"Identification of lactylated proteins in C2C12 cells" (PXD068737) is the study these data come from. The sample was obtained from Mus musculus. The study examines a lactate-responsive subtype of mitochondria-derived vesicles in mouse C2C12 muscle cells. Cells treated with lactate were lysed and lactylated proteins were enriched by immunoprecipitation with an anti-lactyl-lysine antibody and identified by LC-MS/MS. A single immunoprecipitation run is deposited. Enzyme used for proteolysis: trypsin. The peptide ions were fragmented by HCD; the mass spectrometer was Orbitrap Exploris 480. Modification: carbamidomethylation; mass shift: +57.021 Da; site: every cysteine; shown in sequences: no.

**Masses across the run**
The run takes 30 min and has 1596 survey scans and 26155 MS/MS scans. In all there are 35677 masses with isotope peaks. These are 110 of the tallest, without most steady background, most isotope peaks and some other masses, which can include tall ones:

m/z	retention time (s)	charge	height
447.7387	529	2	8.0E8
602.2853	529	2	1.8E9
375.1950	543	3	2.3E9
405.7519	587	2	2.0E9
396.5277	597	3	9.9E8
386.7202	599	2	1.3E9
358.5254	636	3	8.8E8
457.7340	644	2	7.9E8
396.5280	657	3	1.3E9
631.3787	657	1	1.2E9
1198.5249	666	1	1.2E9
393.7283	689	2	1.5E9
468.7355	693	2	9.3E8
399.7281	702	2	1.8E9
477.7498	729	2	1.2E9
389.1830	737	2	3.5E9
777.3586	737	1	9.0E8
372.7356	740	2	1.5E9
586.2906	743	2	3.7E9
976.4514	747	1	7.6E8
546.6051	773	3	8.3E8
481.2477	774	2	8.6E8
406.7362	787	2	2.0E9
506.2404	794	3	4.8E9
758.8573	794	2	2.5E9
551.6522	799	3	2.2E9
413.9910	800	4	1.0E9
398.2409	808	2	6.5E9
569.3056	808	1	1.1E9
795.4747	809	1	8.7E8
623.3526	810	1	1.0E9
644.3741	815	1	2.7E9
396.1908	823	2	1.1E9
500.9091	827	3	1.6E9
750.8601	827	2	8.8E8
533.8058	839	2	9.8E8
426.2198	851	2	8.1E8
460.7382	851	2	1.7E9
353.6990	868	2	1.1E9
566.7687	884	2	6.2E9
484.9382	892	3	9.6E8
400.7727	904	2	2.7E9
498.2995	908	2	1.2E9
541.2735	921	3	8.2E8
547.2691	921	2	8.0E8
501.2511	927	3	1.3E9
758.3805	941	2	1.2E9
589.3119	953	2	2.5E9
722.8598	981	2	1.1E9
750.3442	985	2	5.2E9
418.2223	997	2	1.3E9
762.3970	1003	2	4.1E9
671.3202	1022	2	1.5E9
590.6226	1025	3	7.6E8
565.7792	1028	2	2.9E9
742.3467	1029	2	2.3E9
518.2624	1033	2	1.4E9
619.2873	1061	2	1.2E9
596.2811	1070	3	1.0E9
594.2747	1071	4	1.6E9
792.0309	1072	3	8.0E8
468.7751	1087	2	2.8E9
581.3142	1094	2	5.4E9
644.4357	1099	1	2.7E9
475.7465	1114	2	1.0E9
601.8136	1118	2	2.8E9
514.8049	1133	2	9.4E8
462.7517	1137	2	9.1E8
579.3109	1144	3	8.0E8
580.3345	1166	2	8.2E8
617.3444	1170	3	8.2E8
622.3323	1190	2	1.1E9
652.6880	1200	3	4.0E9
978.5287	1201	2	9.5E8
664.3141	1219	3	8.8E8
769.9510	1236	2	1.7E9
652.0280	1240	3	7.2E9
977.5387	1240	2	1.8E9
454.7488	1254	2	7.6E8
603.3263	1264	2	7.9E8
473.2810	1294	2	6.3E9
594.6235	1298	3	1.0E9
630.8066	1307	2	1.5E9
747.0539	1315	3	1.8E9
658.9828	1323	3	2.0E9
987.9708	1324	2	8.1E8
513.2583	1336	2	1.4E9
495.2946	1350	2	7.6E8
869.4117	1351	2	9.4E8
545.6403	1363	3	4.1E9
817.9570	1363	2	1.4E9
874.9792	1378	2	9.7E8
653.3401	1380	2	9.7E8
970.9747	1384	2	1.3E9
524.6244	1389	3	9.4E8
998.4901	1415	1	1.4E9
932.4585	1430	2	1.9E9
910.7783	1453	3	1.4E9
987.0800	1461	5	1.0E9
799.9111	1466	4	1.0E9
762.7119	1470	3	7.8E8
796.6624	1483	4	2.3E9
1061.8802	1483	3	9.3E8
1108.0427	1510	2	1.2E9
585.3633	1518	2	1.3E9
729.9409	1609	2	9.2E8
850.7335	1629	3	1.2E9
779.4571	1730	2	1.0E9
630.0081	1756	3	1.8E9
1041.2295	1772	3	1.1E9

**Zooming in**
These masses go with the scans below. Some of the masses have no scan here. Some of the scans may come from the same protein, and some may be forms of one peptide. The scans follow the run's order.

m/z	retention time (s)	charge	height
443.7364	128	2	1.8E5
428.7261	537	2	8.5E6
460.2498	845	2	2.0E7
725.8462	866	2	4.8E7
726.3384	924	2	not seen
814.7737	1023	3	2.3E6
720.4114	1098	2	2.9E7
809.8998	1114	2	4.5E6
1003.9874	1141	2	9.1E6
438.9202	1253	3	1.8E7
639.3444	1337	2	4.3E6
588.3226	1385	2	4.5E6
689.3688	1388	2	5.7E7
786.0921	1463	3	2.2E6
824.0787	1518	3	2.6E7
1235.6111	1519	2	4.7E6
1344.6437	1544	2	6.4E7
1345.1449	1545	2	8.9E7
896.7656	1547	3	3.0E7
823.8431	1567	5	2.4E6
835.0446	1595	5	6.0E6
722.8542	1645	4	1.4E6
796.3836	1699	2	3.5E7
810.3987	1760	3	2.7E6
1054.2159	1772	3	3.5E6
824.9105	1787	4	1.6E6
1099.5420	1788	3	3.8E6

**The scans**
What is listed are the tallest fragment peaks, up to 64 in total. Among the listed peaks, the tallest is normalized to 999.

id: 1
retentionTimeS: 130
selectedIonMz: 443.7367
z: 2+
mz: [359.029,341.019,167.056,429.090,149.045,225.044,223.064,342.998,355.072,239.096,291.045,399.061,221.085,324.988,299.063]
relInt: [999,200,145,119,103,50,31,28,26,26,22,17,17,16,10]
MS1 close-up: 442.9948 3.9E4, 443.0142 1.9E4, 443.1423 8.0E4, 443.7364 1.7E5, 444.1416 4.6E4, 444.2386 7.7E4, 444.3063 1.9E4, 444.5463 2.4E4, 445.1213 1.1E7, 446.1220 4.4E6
Identified fragments: -
Putative peptide: PQSDKPSK [40%]
Protein: Actin-related protein 2/3 complex subunit 3 (Arpc3, Q9JM76), if the peptide is right

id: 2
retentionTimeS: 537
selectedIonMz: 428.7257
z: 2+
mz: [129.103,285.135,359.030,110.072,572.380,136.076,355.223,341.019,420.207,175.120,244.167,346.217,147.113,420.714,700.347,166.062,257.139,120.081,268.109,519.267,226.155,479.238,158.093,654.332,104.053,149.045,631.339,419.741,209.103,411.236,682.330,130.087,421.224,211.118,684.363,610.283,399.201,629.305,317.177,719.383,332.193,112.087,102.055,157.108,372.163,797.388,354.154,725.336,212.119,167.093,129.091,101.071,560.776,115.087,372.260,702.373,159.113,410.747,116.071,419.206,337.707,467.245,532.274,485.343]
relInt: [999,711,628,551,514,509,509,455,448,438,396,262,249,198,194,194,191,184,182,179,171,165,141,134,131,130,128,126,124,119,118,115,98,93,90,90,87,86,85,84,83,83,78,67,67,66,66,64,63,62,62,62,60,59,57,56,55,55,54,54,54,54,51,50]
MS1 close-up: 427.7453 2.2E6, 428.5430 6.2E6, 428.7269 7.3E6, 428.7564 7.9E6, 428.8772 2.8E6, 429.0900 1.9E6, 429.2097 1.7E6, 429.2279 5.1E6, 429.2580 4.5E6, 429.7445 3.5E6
Identified fragments:
175.120  y1 +R
629.305  y5
700.347  y6 +A
519.267  b5
682.330  b6 +Y
157.108  y1-H2O
158.093  y1-NH3
211.118  b2-NH3
420.207  prec-NH3^2+
112.087  immonium R-NH3
136.076  immonium Y
Putative peptide: RAGYAYR [95%]
Protein: Unconventional myosin-Ie (Myo1e, E9Q634)

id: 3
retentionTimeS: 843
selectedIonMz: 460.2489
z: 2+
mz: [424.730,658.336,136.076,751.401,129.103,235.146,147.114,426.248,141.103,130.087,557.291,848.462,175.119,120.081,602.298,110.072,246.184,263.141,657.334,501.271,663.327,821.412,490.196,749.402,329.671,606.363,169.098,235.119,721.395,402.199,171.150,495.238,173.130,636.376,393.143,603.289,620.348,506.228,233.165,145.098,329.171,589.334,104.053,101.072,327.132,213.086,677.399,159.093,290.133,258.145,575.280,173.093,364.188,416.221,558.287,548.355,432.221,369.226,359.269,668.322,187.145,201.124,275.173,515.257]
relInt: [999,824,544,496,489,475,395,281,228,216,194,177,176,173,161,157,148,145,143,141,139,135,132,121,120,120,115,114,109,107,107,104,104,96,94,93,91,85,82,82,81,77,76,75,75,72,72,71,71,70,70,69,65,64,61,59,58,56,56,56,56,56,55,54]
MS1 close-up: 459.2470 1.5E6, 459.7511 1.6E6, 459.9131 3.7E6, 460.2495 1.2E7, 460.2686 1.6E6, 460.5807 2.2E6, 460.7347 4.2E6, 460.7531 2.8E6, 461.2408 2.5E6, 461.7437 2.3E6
Identified fragments:
147.114  y1 +K
246.184  y2 +V
359.269  y3 +I
636.376  y5 +NY
751.401  y6 +D
848.462  y7 +P
424.730  y7^2+
169.098  b2 +AP
129.103  y1-H2O
130.087  y1-NH3
416.221  y7-NH3^2+
141.103  a2
327.132  internal-PDN
393.143  internal-DNY
490.196  internal-PDNY
506.228  internal-DNYI
136.076  immonium Y
Putative peptide: APDNYIVK [99%]
Protein: ATP-dependent RNA helicase DDX1 (Ddx1, Q91VR5)
Likely interfering peptide: VYTMGPPR, 2+, precursor 460.73. Ions: y1 175.119, b2 263.141, b3 364.188, y3 369.226, y4 426.248, y5 557.291, y6 658.336

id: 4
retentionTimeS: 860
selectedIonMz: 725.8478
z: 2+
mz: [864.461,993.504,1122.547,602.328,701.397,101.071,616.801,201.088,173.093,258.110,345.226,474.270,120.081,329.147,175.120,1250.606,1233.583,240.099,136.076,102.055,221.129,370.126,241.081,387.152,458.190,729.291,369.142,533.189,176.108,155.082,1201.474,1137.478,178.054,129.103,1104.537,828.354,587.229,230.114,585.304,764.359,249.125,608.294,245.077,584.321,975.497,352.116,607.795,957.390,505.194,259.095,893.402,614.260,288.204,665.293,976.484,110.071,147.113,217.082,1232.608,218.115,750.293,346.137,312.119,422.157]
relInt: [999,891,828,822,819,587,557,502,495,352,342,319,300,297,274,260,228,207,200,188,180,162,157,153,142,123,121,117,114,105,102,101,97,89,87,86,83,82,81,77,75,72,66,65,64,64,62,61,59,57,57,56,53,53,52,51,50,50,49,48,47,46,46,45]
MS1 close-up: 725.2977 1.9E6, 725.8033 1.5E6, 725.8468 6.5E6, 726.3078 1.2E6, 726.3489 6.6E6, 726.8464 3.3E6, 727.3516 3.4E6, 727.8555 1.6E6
Identified fragments:
175.120  y1 +R
288.204  y2 +I
345.226  y3 +G
474.270  y4 +E
602.328  y5 +Q
701.397  y6 +V
864.461  y7 +Y
993.504  y8 +E
1122.547  y9 +E
1250.606  y10 +Q
201.088  b2 +AE
329.147  b3 +Q
458.190  b4 +E
587.229  b5 +E
750.293  b6 +Y
584.321  y5-H2O
585.304  y5-NH3
975.497  y8-H2O
976.484  y8-NH3
1104.537  y9-H2O
1233.583  y10-NH3
616.801  y10-H2O^2+
312.119  b3-NH3
173.093  a2
230.114  internal-EQ-CO
240.099  internal-EQ-H2O
241.081  internal-EE-H2O
258.110  internal-EQ
259.095  internal-EE
369.142  internal-EQE-H2O
387.152  internal-EQE
422.157  internal-EEY
101.071  immonium Q
102.055  immonium E
136.076  immonium Y
Putative peptide: AEQEEYVQEGIR [99%]
Protein: Unconventional myosin-Ie (Myo1e, E9Q634) (or a close relative)

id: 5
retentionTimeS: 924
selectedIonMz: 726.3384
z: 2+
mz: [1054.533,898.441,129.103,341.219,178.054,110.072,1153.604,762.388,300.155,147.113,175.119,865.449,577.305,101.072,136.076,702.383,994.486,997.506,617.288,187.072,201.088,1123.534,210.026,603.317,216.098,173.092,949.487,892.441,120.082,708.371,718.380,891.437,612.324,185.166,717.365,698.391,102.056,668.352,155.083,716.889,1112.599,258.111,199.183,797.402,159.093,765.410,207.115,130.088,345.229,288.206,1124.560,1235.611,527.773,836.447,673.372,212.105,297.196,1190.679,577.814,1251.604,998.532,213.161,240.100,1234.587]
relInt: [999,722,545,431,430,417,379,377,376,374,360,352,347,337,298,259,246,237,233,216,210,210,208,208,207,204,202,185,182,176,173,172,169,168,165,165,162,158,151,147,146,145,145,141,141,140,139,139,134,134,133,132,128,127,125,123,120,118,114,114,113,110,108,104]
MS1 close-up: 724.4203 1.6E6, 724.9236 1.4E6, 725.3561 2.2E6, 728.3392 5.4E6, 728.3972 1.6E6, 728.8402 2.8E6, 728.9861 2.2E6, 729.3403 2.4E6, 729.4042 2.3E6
Against scan 4, this peptide measures about 0.98 Da heavier. Recurring here: that scan's b2, y1, y2 and y3. Shifted by that mass: scan 4's y5 to 603.317, y6 to 702.383, y7 to 865.449, y8 to 994.486, y9 to 1123.534.
Identified fragments:
175.119  y1 +R
288.206  y2 +I
345.229  y3 +G
603.317  y5 +Q[+0.9840]E
702.383  y6 +V
865.449  y7 +Y
994.486  y8 +E
1123.534  y9 +E
1251.604  y10 +Q
201.088  b2 +AE
1234.587  y10-NH3
617.288  y10-H2O^2+
173.092  a2
300.155  internal-EGI
101.072  immonium Q
102.056  immonium E
136.076  immonium Y
Putative peptide: AEQEEYVQ[+0.9840]EGIR [95%]
Protein: Unconventional myosin-Ie (Myo1e, E9Q634) (or a close relative)

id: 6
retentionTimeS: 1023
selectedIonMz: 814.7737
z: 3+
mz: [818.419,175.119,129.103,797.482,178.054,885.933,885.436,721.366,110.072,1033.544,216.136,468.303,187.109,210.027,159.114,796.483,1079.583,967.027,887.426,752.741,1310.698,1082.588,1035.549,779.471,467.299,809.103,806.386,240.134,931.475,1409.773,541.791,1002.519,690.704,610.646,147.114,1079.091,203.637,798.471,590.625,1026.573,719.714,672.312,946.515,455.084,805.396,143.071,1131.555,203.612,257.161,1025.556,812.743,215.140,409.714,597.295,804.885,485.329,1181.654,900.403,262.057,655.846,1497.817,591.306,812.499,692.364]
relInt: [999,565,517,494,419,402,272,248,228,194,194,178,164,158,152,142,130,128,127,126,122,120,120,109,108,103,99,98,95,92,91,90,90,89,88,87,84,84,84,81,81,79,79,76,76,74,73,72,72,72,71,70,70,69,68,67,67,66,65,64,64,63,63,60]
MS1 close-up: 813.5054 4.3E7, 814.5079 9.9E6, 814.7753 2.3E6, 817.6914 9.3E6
Identified fragments:
147.114  y1 +K
721.366  y6
818.419  y7 +P
409.714  y7^2+
946.515  y8 +K
1033.544  y9 +S
967.027  y18^2+
1035.549  y19^2+ +H
719.714  y20^3+ +S
752.741  y21^3+ +V
187.109  b2 +SV
597.295  b6
1025.556  b10
1082.588  b11 +G
541.791  b11^2+
1181.654  b12 +V
1310.698  b13 +E
655.846  b13^2+
1409.773  b14 +V
129.103  y1-H2O
159.114  a2
809.103  prec-NH3^3+
672.312  internal-PPPQHD
110.072  immonium H
Putative peptide: SVVSHSLTTLGVEVSKPPPQHDK [99%]
Protein: Lamina-associated polypeptide 2, isoforms alpha/zeta (Tmpo, Q61033)

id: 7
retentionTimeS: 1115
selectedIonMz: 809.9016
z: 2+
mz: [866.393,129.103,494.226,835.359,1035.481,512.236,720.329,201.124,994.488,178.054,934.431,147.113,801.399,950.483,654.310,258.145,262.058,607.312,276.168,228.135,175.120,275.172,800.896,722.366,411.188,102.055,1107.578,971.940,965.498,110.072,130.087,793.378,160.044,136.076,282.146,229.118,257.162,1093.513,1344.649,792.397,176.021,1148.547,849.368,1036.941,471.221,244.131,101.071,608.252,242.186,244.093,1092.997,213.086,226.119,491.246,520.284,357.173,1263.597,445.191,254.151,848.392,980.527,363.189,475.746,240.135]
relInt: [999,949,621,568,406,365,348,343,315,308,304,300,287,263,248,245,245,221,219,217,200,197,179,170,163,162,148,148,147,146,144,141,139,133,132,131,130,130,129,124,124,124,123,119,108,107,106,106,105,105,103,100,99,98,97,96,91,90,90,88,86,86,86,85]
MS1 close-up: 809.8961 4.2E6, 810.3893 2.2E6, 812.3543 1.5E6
Identified fragments:
147.113  y1 +K
275.172  y2 +Q
491.246  y4 +SE
654.310  y5 +Y
866.393  y7 +PD
994.488  y8 +K
1107.578  y9 +L
282.146  b3 +[-17.0265]-QGL
411.188  b4 +E
512.236  b5 +T
965.498  b9
1344.649  b12 +YSE
129.103  y1-H2O
130.087  y1-NH3
257.162  y2-H2O
258.145  y2-NH3
848.392  y7-H2O
849.368  y7-NH3
494.226  b5-H2O
607.312  b6-H2O
254.151  a3
800.896  prec-H2O^2+
801.399  prec-NH3^2+
213.086  internal-PD
242.186  internal-LK
101.071  immonium Q
102.055  immonium E
136.076  immonium Y
Putative peptide: [-17.0265]-QGLETLKPDYSEQK [99%]
Protein: FMR1-interacting protein NUFIP2 (Nufip2, Q5F2E7)

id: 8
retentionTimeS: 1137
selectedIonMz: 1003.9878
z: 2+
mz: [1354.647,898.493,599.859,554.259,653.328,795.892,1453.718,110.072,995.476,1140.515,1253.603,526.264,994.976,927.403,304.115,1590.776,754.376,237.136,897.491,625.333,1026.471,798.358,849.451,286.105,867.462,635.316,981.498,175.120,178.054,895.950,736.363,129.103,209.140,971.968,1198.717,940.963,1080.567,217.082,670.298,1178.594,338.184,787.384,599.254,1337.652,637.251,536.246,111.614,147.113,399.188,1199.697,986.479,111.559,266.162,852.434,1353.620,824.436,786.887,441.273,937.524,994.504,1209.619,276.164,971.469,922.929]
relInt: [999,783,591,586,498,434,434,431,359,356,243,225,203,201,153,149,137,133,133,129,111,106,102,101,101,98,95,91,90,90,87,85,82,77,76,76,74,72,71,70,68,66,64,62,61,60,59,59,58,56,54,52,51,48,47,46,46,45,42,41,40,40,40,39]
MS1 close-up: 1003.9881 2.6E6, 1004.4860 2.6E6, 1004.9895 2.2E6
Identified fragments:
175.120  y1 +R
276.164  y2 +T
670.298  y5 +ACY
798.358  y6 +Q
927.403  y7 +E
1026.471  y8 +V
1140.515  y9 +N
1253.603  y10 +L
1354.647  y11 +T
1453.718  y12 +V
1590.776  y13 +H
795.892  y13^2+
852.434  y14^2+ +I
895.950  y15^2+ +S
217.082  b2 +SE
304.115  b3 +S
554.259  b5 +IH
653.328  b6 +V
754.376  b7 +T
867.462  b8 +L
981.498  b9 +N
1080.567  b10 +V
1209.619  b11 +E
786.887  y13-H2O^2+
787.384  y13-NH3^2+
286.105  b3-H2O
399.188  b4-H2O
536.246  b5-H2O
635.316  b6-H2O
736.363  b7-H2O
849.451  b8-H2O
526.264  a5
625.333  a6
994.976  prec-H2O^2+
995.476  prec-NH3^2+
209.140  internal-HV-CO
237.136  internal-HV
338.184  internal-SIH
110.072  immonium H
Putative peptide: SESIHVTLNVEQACYTR [99%]
Protein: Unconventional myosin-Ie (Myo1e, E9Q634)

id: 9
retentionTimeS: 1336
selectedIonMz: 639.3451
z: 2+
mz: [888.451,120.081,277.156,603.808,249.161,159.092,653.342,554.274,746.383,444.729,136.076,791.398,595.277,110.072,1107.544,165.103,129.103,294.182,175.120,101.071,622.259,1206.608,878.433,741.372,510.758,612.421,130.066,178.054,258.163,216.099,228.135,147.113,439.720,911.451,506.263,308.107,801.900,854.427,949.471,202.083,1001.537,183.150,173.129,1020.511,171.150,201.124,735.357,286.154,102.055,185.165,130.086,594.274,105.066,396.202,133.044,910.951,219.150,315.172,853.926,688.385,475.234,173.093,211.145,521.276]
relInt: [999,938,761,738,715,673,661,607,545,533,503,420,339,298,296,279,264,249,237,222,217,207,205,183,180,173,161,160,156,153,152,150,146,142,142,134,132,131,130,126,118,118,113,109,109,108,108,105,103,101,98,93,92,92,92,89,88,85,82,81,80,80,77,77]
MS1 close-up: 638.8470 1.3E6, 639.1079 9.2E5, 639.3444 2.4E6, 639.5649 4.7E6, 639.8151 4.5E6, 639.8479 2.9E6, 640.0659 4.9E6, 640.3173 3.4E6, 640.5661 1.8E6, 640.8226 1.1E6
Identified fragments:
147.113  y1 +K
294.182  y2 +F
506.263  y4 +PD
791.398  y7 +PST
396.202  y7^2+
888.451  y8 +P
444.729  y8^2+
1001.537  y9 +L
277.156  b2 +LY
129.103  y1-H2O
130.086  y1-NH3
249.161  a2
595.277  internal-PPSTPD
120.081  immonium F
136.076  immonium Y
Putative peptide: LYLPPSTPDFK [99%]
Protein: DNA ligase 3 (Lig3, P97386)

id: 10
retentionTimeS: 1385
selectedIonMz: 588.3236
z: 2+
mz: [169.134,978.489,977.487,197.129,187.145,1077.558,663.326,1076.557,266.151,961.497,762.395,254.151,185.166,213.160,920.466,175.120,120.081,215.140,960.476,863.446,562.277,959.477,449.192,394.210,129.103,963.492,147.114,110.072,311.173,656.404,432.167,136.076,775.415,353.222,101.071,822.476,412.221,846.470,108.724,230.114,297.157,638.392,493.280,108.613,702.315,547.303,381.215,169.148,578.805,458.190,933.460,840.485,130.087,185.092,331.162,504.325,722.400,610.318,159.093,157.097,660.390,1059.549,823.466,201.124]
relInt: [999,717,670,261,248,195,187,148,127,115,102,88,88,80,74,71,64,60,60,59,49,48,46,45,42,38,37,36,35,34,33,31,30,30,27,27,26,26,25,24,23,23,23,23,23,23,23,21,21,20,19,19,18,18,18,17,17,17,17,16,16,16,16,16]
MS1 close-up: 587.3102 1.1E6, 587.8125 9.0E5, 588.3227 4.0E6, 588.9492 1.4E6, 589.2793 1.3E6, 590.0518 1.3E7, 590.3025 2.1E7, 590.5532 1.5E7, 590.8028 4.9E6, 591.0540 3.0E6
Identified fragments:
147.114  y1 +K
504.325  y4 +MLI
846.470  y7 +NDI
961.497  y8 +D
215.140  b2 +TL
129.103  y1-H2O
130.087  y1-NH3
197.129  b2-H2O
187.145  a2
Putative peptide: TLDNDIMLIK [90%]
Protein: Trypsin (P00761, Sus scrofa), a common contaminant

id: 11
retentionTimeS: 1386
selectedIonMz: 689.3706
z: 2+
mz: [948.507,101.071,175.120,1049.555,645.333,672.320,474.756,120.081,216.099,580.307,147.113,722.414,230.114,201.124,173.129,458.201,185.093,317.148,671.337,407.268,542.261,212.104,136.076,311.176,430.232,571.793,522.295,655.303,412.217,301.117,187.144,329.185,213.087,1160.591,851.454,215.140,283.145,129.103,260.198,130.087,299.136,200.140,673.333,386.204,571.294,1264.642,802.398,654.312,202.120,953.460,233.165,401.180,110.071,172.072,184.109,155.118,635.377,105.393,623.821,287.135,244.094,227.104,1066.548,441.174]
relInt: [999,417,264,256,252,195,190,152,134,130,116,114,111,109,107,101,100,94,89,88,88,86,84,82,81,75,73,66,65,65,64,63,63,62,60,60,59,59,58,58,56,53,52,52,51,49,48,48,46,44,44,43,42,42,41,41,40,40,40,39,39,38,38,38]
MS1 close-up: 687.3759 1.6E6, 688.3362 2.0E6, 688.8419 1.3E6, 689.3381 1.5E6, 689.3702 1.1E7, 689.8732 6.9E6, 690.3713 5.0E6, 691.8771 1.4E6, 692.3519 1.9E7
Identified fragments:
147.113  y1 +K
260.198  y2 +L
407.268  y3 +F
522.295  y4 +D
635.377  y5 +L
722.414  y6 +S
851.454  y7 +E
948.507  y8 +P
474.756  y8^2+
1049.555  y9 +T
1264.642  y11 +SQ
201.124  b2 +LS
329.185  b3 +Q
430.232  b4 +T
129.103  y1-H2O
130.087  y1-NH3
1160.591  y10-NH3
580.307  y10-H2O^2+
623.821  y11-H2O^2+
311.176  b3-H2O
412.217  b4-H2O
953.460  b9-H2O
173.129  a2
202.120  internal-QT-CO
212.104  internal-QT-H2O
216.099  internal-SQ
227.104  internal-PE
230.114  internal-QT
299.136  internal-SQT-H2O
317.148  internal-SQT
101.071  immonium Q
120.081  immonium F
Putative peptide: LSQTPESLDFLK [99%]
Protein: Unconventional myosin-Ie (Myo1e, E9Q634)

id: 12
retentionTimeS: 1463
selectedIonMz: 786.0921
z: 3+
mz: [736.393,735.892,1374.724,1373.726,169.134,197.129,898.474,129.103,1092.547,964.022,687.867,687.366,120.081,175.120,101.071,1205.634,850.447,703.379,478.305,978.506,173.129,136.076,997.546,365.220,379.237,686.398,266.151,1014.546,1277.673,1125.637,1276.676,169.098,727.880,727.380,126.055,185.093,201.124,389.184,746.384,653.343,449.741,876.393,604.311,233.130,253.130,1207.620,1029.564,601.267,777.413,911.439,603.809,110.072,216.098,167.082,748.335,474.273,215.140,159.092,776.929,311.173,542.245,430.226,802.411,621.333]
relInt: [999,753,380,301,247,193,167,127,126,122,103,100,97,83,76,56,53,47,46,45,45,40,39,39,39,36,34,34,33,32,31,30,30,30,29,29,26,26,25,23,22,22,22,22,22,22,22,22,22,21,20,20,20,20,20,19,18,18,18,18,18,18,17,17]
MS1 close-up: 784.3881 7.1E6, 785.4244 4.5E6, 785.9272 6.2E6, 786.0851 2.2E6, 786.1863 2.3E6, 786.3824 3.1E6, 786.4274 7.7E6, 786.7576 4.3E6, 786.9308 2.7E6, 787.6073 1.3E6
Against scan 11, this peptide measures about 978.53 Da heavier. Recurring here: that scan's b2 and b4. Shifted by that mass, divided by the ion's charge: that scan's y1 to 1125.637 (y11 here), y8^2+ to 964.022 (y18^2+ here).
Identified fragments:
175.120  y1 +R
686.398  y7
898.474  y9 +PD
449.741  y9^2+
997.546  y10 +V
1125.637  y11 +K
964.022  y18^2+
1014.546  y19^2+ +T
201.124  b2 +LS
430.226  b4 +QT
311.173  b3-H2O
173.129  a2
101.071  immonium Q
120.081  immonium F
Putative peptide: LSQTPESLDFLKVPDQGVAGVR [90%]
Protein: Unconventional myosin-Ie (Myo1e, E9Q634)

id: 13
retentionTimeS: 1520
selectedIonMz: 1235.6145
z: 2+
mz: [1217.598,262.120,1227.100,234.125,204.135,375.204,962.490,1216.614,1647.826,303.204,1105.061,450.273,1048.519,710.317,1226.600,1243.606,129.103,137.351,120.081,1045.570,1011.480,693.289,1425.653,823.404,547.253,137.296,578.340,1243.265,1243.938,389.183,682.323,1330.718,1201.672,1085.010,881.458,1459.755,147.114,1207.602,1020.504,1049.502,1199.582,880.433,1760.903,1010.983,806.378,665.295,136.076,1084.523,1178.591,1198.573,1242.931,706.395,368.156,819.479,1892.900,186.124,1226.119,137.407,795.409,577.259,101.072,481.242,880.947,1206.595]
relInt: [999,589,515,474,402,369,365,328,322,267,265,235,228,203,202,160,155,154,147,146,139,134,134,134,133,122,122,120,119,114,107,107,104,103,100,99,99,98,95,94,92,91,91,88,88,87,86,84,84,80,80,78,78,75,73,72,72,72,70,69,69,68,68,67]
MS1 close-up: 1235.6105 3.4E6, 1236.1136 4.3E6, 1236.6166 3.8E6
Identified fragments:
147.114  y1 +K
204.135  y2 +G
303.204  y3 +V
450.273  y4 +F
578.340  y5 +Q
706.395  y6 +Q
819.479  y7 +L
1045.570  y9 +PE
1201.672  y10 +R
1330.718  y11 +E
1459.755  y12 +E
1647.826  y14 +GM
1760.903  y15 +I
880.947  y15^2+
962.490  y16^2+ +Y
1048.519  y18^2+ +GD
1105.061  y19^2+ +I
1178.591  y20^2+ +F
262.120  b2 +NF
375.204  b3 +I
547.253  b5 +GD
710.317  b6 +Y
823.404  b7 +I
880.433  b8 +G
1011.480  b9 +M
1425.653  b12 +EER
1892.900  b16
1010.983  b17^2+ +Q
1084.523  b18^2+ +F
129.103  y1-H2O
186.124  y2-H2O
693.289  b6-NH3
806.378  b7-NH3
234.125  a2
682.323  a6
795.409  a7
1226.600  prec-H2O^2+
1227.100  prec-NH3^2+
101.072  immonium Q
120.081  immonium F
136.076  immonium Y
Putative peptide: NFIGDYIGMEERPELQQFVGK [99%]
Protein: Unconventional myosin-Ie (Myo1e, E9Q634)

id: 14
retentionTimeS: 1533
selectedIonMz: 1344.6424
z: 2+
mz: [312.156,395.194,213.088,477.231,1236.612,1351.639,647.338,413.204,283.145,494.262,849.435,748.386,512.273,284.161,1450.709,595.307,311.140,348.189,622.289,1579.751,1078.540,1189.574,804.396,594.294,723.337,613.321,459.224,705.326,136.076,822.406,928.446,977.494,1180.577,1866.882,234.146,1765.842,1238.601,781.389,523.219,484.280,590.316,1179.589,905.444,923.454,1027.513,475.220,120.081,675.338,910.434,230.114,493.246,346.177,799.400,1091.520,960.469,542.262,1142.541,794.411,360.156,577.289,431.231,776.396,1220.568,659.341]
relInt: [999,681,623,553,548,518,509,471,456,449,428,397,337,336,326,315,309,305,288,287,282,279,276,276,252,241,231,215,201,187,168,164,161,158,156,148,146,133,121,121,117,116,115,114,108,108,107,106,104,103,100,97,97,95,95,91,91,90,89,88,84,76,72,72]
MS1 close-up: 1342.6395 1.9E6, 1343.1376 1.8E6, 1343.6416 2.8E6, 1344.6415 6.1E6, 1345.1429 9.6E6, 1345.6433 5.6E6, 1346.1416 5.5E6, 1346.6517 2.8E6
Identified fragments:
234.146  y2 +SK
348.189  y3 +N
477.231  y4 +E
590.316  y5 +I
647.338  y6 +G
748.386  y7 +T
849.435  y8 +T
977.494  y9 +Q
1078.540  y10 +T
1179.589  y11 +T
1236.612  y12 +G
1351.639  y13 +D
1450.709  y14 +V
1579.751  y15 +E
1765.842  y16 +W
1866.882  y17 +T
1189.574  y22^2+
311.140  b2 +YF
523.219  b4 +PD
622.289  b5 +V
723.337  b6 +T
822.406  b7 +V
923.454  b8 +T
459.224  y4-H2O
960.469  y9-NH3
1180.577  y22-H2O^2+
705.326  b6-H2O
804.396  b7-H2O
905.444  b8-H2O
1091.520  b9-H2O
1220.568  b10-H2O
283.145  a2
594.294  a5
794.411  a7
213.088  internal-PD
230.114  internal-TQ
312.156  internal-PDV
360.156  internal-FPD
413.204  internal-PDVT
512.273  internal-PDVTV
613.321  internal-PDVTVT
120.081  immonium F
136.076  immonium Y
Putative peptide: YFPDVTVTWEVDGTTQTTGIENSK [99%]

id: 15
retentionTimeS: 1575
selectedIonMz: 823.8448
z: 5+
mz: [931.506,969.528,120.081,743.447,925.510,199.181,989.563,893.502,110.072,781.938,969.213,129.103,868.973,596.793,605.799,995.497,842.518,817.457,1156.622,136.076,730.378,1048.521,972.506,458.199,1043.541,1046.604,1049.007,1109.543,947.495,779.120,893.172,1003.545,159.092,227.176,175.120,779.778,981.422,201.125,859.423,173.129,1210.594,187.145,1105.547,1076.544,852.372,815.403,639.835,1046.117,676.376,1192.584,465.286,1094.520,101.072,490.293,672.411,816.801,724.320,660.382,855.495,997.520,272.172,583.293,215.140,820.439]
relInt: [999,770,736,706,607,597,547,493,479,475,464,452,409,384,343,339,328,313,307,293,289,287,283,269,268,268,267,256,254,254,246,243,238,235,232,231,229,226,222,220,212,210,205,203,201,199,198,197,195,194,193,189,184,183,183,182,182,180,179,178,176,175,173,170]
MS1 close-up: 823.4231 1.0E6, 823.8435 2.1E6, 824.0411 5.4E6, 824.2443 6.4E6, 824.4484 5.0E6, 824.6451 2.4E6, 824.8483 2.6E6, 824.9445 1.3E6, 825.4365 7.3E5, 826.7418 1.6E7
Identified fragments:
175.120  y1 +R
272.172  y2 +P
672.411  y6
743.447  y7 +A
842.518  y8 +V
660.382  y19^3+
1046.604  y20^2+ +I
855.495  y24^3+
893.502  y25^3+ +N
969.528  y27^3+ +LD
227.176  b2 +II
465.286  b4 +TH
676.376  b6 +PN
817.457  y16-NH3^2+
1192.584  b11-NH3
596.793  b11-NH3^2+
199.181  a2
820.439  prec-NH3^5+
110.072  immonium H
120.081  immonium F
Putative peptide: IITHPNFNGNTLDNDIMLIKLSSPAT[-18.0106]LNSRVATVSLPR [5%]; else IITHPNFNGNTLDNDIMLIKLSSPATLNS[-18.0106]RVATVSLPR [5%]; else IITHPNFNGNTLDNDIMLIKLS[-18.0106]SPATLNSRVATVSLPR [5%]; else IITHPNFNGNTLDNDIMLIKLSS[-18.0106]PATLNSRVATVSLPR [5%]
The fragments leave the site open.
Protein: Trypsin (P00761, Sus scrofa), a common contaminant, if the peptide is right

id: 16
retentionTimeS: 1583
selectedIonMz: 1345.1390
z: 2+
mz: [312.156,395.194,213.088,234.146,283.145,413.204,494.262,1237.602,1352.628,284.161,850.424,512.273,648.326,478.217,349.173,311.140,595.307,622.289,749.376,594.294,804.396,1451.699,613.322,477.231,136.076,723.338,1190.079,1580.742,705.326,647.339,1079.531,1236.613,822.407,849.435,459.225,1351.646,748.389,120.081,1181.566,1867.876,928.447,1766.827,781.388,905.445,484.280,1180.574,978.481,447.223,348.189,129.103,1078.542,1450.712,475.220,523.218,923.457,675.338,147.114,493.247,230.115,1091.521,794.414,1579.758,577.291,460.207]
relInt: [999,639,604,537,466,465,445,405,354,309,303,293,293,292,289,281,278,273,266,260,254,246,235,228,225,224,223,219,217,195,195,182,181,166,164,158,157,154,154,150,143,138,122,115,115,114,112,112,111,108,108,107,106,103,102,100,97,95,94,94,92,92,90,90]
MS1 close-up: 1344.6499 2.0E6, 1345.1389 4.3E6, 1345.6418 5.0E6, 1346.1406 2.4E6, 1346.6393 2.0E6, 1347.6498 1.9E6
Compared with scan 14, the neutral mass is about 0.99 Da heavier. Shared peaks include that scan's b2, b4, b5, b6, b7, b8 and y2. Moved by the same mass: that scan's y3 to 349.173, y4 to 478.217, y6 to 648.326, y7 to 749.376, y8 to 850.424.
Identified fragments:
147.114  y1 +K
234.146  y2 +S
349.173  y3 +N[+0.9840]
478.217  y4 +E
648.326  y6 +GI
749.376  y7 +T
850.424  y8 +T
978.481  y9 +Q
1079.531  y10 +T
1180.574  y11 +T
1237.602  y12 +G
1352.628  y13 +D
1451.699  y14 +V
1580.742  y15 +E
1766.827  y16 +W
1867.876  y17 +T
1190.079  y22^2+
311.140  b2 +YF
523.218  b4 +PD
622.289  b5 +V
723.338  b6 +T
822.407  b7 +V
923.457  b8 +T
129.103  y1-H2O
460.207  y4-H2O
1181.566  y22-NH3^2+
705.326  b6-H2O
804.396  b7-H2O
905.445  b8-H2O
1091.521  b9-H2O
283.145  a2
594.294  a5
794.414  a7
213.088  internal-PD
230.115  internal-TQ
312.156  internal-PDV
413.204  internal-PDVT
459.225  internal-FPDV
512.273  internal-PDVTV
613.322  internal-PDVTVT
120.081  immonium F
136.076  immonium Y
Putative peptide: YFPDVTVTWEVDGTTQTTGIEN[+0.9840]SK [95%]

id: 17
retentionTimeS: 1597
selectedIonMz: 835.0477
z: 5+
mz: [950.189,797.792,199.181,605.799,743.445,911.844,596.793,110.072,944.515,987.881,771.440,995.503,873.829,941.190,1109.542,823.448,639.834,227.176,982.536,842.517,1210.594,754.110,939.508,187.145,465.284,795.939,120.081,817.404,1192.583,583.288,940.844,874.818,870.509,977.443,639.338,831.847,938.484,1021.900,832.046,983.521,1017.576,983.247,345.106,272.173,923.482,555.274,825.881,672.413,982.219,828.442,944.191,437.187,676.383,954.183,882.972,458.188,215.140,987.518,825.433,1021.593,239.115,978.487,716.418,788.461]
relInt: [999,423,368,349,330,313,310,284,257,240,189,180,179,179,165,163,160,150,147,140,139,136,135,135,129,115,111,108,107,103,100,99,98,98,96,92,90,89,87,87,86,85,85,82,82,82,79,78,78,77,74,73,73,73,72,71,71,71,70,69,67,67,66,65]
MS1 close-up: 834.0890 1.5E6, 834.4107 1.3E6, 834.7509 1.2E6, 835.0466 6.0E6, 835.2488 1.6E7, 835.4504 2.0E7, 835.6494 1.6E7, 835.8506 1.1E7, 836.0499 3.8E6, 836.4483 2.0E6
Identified fragments:
272.173  y2 +PR
672.413  y6
743.445  y7 +A
842.517  y8 +V
1021.900  y28^3+
227.176  b2 +II
465.284  b4 +TH
676.383  b6 +PN
823.448  b7 +F
1192.583  b11-NH3
596.793  b11-NH3^2+
199.181  a2
110.072  immonium H
120.081  immonium F
Putative peptide: IITHPNFNGNTLDNDIM[+15.9949]LIKLSSPATLNSRVATVSLPR with a sodium ion in place of a proton (+21.982 Da); the site is not settled [40%]
Protein: Trypsin (P00761, Sus scrofa), a common contaminant, if the peptide is right

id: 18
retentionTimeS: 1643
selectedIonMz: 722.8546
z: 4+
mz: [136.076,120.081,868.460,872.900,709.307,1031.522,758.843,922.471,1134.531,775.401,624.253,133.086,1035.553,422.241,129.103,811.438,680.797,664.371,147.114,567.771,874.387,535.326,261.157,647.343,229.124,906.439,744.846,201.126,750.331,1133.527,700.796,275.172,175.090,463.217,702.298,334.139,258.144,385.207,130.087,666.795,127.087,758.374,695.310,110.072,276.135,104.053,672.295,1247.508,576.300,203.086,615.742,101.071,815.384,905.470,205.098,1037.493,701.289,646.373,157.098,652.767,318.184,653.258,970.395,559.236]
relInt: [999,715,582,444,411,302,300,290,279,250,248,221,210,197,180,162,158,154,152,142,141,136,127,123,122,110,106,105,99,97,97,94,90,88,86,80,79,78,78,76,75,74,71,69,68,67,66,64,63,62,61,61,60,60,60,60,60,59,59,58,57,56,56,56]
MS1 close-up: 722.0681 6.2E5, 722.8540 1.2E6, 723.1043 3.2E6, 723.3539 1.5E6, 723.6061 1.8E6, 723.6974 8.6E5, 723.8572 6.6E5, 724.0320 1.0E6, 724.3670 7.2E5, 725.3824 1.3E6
Identified fragments:
147.114  y1 +K
275.172  y2 +Q
422.241  y3 +F
535.326  y4 +I
664.371  y5 +E
811.438  y6 +F
868.460  y7 +G
1031.522  y8 +Y
203.086  b2 +AM
970.395  b8
1247.508  b10 +YN
624.253  b10^2+
680.797  b11^2+ +I
709.307  b12^2+ +G
758.843  b13^2+ +V
815.384  b14^2+ +L
872.900  b15^2+ +D
129.103  y1-H2O
130.087  y1-NH3
258.144  y2-NH3
647.343  y5-NH3
615.742  b10-NH3^2+
700.796  b12-NH3^2+
750.331  b13-NH3^2+
175.090  a2
157.098  internal-GV
205.098  internal-GF
276.135  internal-FQ
334.139  internal-GFE
385.207  internal-GVLD
101.071  immonium Q
104.053  immonium M
110.072  immonium H
120.081  immonium F
136.076  immonium Y
Putative peptide: AMEKDHEEYNIGVLDIYGFEIFQK [99%]
Protein: Unconventional myosin-Ie (Myo1e, E9Q634)

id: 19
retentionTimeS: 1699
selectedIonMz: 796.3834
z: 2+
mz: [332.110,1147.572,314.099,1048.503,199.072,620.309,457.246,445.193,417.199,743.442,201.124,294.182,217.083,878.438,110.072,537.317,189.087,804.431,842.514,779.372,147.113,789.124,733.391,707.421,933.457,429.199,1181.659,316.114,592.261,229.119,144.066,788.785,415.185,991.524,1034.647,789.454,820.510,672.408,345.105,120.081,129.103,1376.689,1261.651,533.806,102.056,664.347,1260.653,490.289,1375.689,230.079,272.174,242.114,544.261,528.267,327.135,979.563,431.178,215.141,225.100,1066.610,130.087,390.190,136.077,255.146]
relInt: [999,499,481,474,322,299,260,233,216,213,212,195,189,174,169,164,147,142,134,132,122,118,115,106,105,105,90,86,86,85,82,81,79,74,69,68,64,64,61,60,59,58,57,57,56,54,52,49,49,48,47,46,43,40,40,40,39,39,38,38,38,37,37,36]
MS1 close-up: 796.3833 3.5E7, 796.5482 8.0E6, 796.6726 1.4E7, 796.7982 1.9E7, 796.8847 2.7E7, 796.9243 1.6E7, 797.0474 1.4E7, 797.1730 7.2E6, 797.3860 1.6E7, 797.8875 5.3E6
Identified fragments:
147.113  y1 +K
294.182  y2 +F
457.246  y3 +Y
620.309  y4 +Y
733.391  y5 +I
804.431  y6 +A
1048.503  y8 +DE
1147.572  y9 +V
1260.653  y10 +I
1375.689  y11 +D
217.083  b2 +DT
332.110  b3 +D
445.193  b4 +I
544.261  b5 +V
129.103  y1-H2O
130.087  y1-NH3
199.072  b2-H2O
314.099  b3-H2O
189.087  a2
417.199  a4
201.124  internal-DI-CO
229.119  internal-DI
316.114  internal-DEA
327.135  internal-YY
415.185  internal-VDEA
429.199  internal-DEAI
102.056  immonium E
120.081  immonium F
136.077  immonium Y
1261.651  y10 isotope
1376.689  y11 isotope
Putative peptide: DTDIVDEAIYYFK [99%]
Protein: Actin-related protein 2/3 complex subunit 3 (Arpc3, Q9JM76)

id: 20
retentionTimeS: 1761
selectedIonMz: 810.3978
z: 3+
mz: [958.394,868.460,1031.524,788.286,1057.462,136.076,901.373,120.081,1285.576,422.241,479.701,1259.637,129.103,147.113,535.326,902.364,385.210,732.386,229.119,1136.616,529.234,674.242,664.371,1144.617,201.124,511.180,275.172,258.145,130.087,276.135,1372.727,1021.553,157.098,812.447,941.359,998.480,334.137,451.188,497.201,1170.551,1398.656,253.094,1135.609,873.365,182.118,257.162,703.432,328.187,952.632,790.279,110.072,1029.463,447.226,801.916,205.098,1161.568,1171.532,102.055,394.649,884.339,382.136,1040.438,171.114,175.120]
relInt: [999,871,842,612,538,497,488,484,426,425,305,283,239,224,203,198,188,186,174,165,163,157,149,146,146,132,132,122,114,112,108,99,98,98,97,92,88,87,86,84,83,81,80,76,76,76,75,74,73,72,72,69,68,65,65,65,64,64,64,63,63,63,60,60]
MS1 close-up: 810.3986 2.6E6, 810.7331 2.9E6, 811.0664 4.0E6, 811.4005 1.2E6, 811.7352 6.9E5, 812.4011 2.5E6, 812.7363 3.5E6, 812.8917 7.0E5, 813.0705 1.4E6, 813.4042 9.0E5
Relative to scan 18, the neutral mass is about 459.22 Da lighter. The peaks in common include that scan's y1, y2, y3, y4, y5, y7 and y8. Moved by the same mass, divided by the ion's charge: that scan's b8 to 511.180 (b4 here), b10 to 788.286 (b6 here), b10^2+ to 394.649 (b6^2+ here), b11^2+ to 451.188 (b7^2+ here), b12^2+ to 479.701 (b8^2+ here).
Identified fragments:
147.113  y1 +K
275.172  y2 +Q
422.241  y3 +F
535.326  y4 +I
664.371  y5 +E
868.460  y7 +GF
1031.524  y8 +Y
1144.617  y9 +I
1259.637  y10 +D
1372.727  y11 +L
253.094  b2 +DH
382.136  b3 +E
511.180  b4 +E
674.242  b5 +Y
788.286  b6 +N
394.649  b6^2+
901.373  b7 +I
451.188  b7^2+
958.394  b8 +G
479.701  b8^2+
1057.462  b9 +V
529.234  b9^2+
1170.551  b10 +L
1285.576  b11 +D
1398.656  b12 +I
129.103  y1-H2O
130.087  y1-NH3
257.162  y2-H2O
258.145  y2-NH3
812.447  y14-H2O^2+
884.339  b7-NH3
941.359  b8-NH3
1040.438  b9-NH3
1029.463  a9
157.098  internal-GV
171.114  internal-IG
201.124  internal-LD-CO
205.098  internal-GF
229.119  internal-LD
276.135  internal-FQ
328.187  internal-VLD
385.210  internal-GVLD
447.226  internal-GFEI
497.201  internal-YGFE
102.055  immonium E
110.072  immonium H
120.081  immonium F
136.076  immonium Y
Putative peptide: DHEEYNIGVLDIYGFEIFQK [99%]
Protein: Unconventional myosin-Ie (Myo1e, E9Q634)

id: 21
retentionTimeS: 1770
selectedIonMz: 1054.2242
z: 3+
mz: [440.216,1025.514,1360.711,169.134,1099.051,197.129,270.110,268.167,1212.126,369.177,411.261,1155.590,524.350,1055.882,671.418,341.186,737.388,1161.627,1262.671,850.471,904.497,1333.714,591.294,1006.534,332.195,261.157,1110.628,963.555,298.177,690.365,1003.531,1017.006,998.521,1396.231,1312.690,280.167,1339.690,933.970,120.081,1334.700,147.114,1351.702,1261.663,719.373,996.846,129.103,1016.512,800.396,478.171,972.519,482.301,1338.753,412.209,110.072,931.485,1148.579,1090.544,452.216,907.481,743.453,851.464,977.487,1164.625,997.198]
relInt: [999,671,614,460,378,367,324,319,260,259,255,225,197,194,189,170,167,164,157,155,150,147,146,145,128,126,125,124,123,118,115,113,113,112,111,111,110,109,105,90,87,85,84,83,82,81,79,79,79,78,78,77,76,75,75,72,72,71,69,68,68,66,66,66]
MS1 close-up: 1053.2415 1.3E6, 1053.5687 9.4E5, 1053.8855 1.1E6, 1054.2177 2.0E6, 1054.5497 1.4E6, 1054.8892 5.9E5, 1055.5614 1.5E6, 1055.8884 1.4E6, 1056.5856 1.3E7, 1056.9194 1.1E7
Identified fragments: -
Putative peptide: unknown

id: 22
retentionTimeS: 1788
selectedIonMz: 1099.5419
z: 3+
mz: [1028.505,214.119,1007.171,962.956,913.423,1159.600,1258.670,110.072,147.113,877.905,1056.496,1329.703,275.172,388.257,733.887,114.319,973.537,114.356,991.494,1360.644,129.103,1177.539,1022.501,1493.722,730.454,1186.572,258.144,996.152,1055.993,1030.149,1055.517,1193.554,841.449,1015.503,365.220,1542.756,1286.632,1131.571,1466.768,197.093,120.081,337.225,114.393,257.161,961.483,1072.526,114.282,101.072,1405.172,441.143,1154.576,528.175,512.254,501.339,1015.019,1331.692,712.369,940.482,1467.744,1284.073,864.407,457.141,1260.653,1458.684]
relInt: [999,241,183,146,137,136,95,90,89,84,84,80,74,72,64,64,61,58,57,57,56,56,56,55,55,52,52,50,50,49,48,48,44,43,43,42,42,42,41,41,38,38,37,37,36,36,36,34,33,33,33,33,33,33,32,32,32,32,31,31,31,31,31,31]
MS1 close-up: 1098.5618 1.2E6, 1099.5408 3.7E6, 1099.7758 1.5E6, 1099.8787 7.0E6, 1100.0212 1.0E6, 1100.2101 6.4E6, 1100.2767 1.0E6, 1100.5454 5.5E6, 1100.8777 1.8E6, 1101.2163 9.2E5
Identified fragments:
147.113  y1 +K
275.172  y2 +Q
388.257  y3 +L
501.339  y4 +L
730.454  y6 +QT
973.537  y9 +GAD
1159.600  y11 +GE
1258.670  y12 +V
1329.703  y13 +A
1466.768  y14 +H
733.887  y14^2+
1186.572  y22^2+
1286.632  y24^2+ +SI
1493.722  y28^2+
996.152  y28^3+
1028.505  y29^3+ +P
214.119  b2 +VN
129.103  y1-H2O
257.161  y2-H2O
258.144  y2-NH3
197.093  b2-NH3
365.220  internal-PPGI
512.254  internal-PPGIM[+15.9949]
101.072  immonium Q
110.072  immonium H
Putative peptide: VNPPGIM[+15.9949]SILDDVCATMHAVGEGADQTLLQK [98%]
Protein: Unconventional myosin-Ie (Myo1e, E9Q634)

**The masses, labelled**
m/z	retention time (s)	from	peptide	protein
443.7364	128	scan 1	PQSDKPSK (only a guess)	Arpc3, if the peptide is right
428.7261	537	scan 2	RAGYAYR	Myo1e
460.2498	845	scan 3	APDNYIVK	Ddx1
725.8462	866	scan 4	AEQEEYVQEGIR	Myo1e (or a close relative)
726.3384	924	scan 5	AEQEEYVQ[+0.9840]EGIR	Myo1e (or a close relative)
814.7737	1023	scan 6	SVVSHSLTTLGVEVSKPPPQHDK	Tmpo
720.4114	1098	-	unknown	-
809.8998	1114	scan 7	[-17.0265]-QGLETLKPDYSEQK	Nufip2
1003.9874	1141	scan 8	SESIHVTLNVEQACYTR	Myo1e
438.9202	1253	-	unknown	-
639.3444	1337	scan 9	LYLPPSTPDFK	Lig3
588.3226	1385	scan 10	TLDNDIMLIK	Trypsin (P00761) of Sus scrofa, a contaminant
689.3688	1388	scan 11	LSQTPESLDFLK	Myo1e
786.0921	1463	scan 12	LSQTPESLDFLKVPDQGVAGVR	Myo1e
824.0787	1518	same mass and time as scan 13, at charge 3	NFIGDYIGMEERPELQQFVGK	Myo1e
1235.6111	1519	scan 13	NFIGDYIGMEERPELQQFVGK	Myo1e
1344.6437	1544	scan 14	YFPDVTVTWEVDGTTQTTGIENSK	-
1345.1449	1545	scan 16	YFPDVTVTWEVDGTTQTTGIEN[+0.9840]SK	-
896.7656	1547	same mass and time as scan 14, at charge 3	YFPDVTVTWEVDGTTQTTGIENSK	-
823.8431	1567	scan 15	IITHPNFNGNTLDNDIMLIKLSSPAT[-18.0106]LNSRVATVSLPR (only a guess)	Trypsin (P00761) of Sus scrofa, a contaminant, if the peptide is right
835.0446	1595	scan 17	IITHPNFNGNTLDNDIM[+15.9949]LIKLSSPATLNSRVATVSLPR with a sodium ion in place of a proton (+21.982 Da) (unlocalised) (only a guess)	Trypsin (P00761) of Sus scrofa, a contaminant, if the peptide is right
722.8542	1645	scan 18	AMEKDHEEYNIGVLDIYGFEIFQK	Myo1e
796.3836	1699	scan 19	DTDIVDEAIYYFK	Arpc3
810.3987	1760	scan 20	DHEEYNIGVLDIYGFEIFQK	Myo1e
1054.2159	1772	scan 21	unknown	-
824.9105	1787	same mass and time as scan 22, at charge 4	VNPPGIM[+15.9949]SILDDVCATMHAVGEGADQTLLQK	Myo1e
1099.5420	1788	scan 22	VNPPGIM[+15.9949]SILDDVCATMHAVGEGADQTLLQK	Myo1e

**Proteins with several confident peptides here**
- Scans 2, 4, 5, 8, 11, 12, 13, 18, 20 and 22: 9 peptides of Unconventional myosin-Ie (Myo1e, E9Q634). These scans cover residues 336-352, 374-397, 423-434, 454-484, 620-626, 740-760 and 1007-1028 of its 1107 residues. 1 of the peptides could also come from a close relative.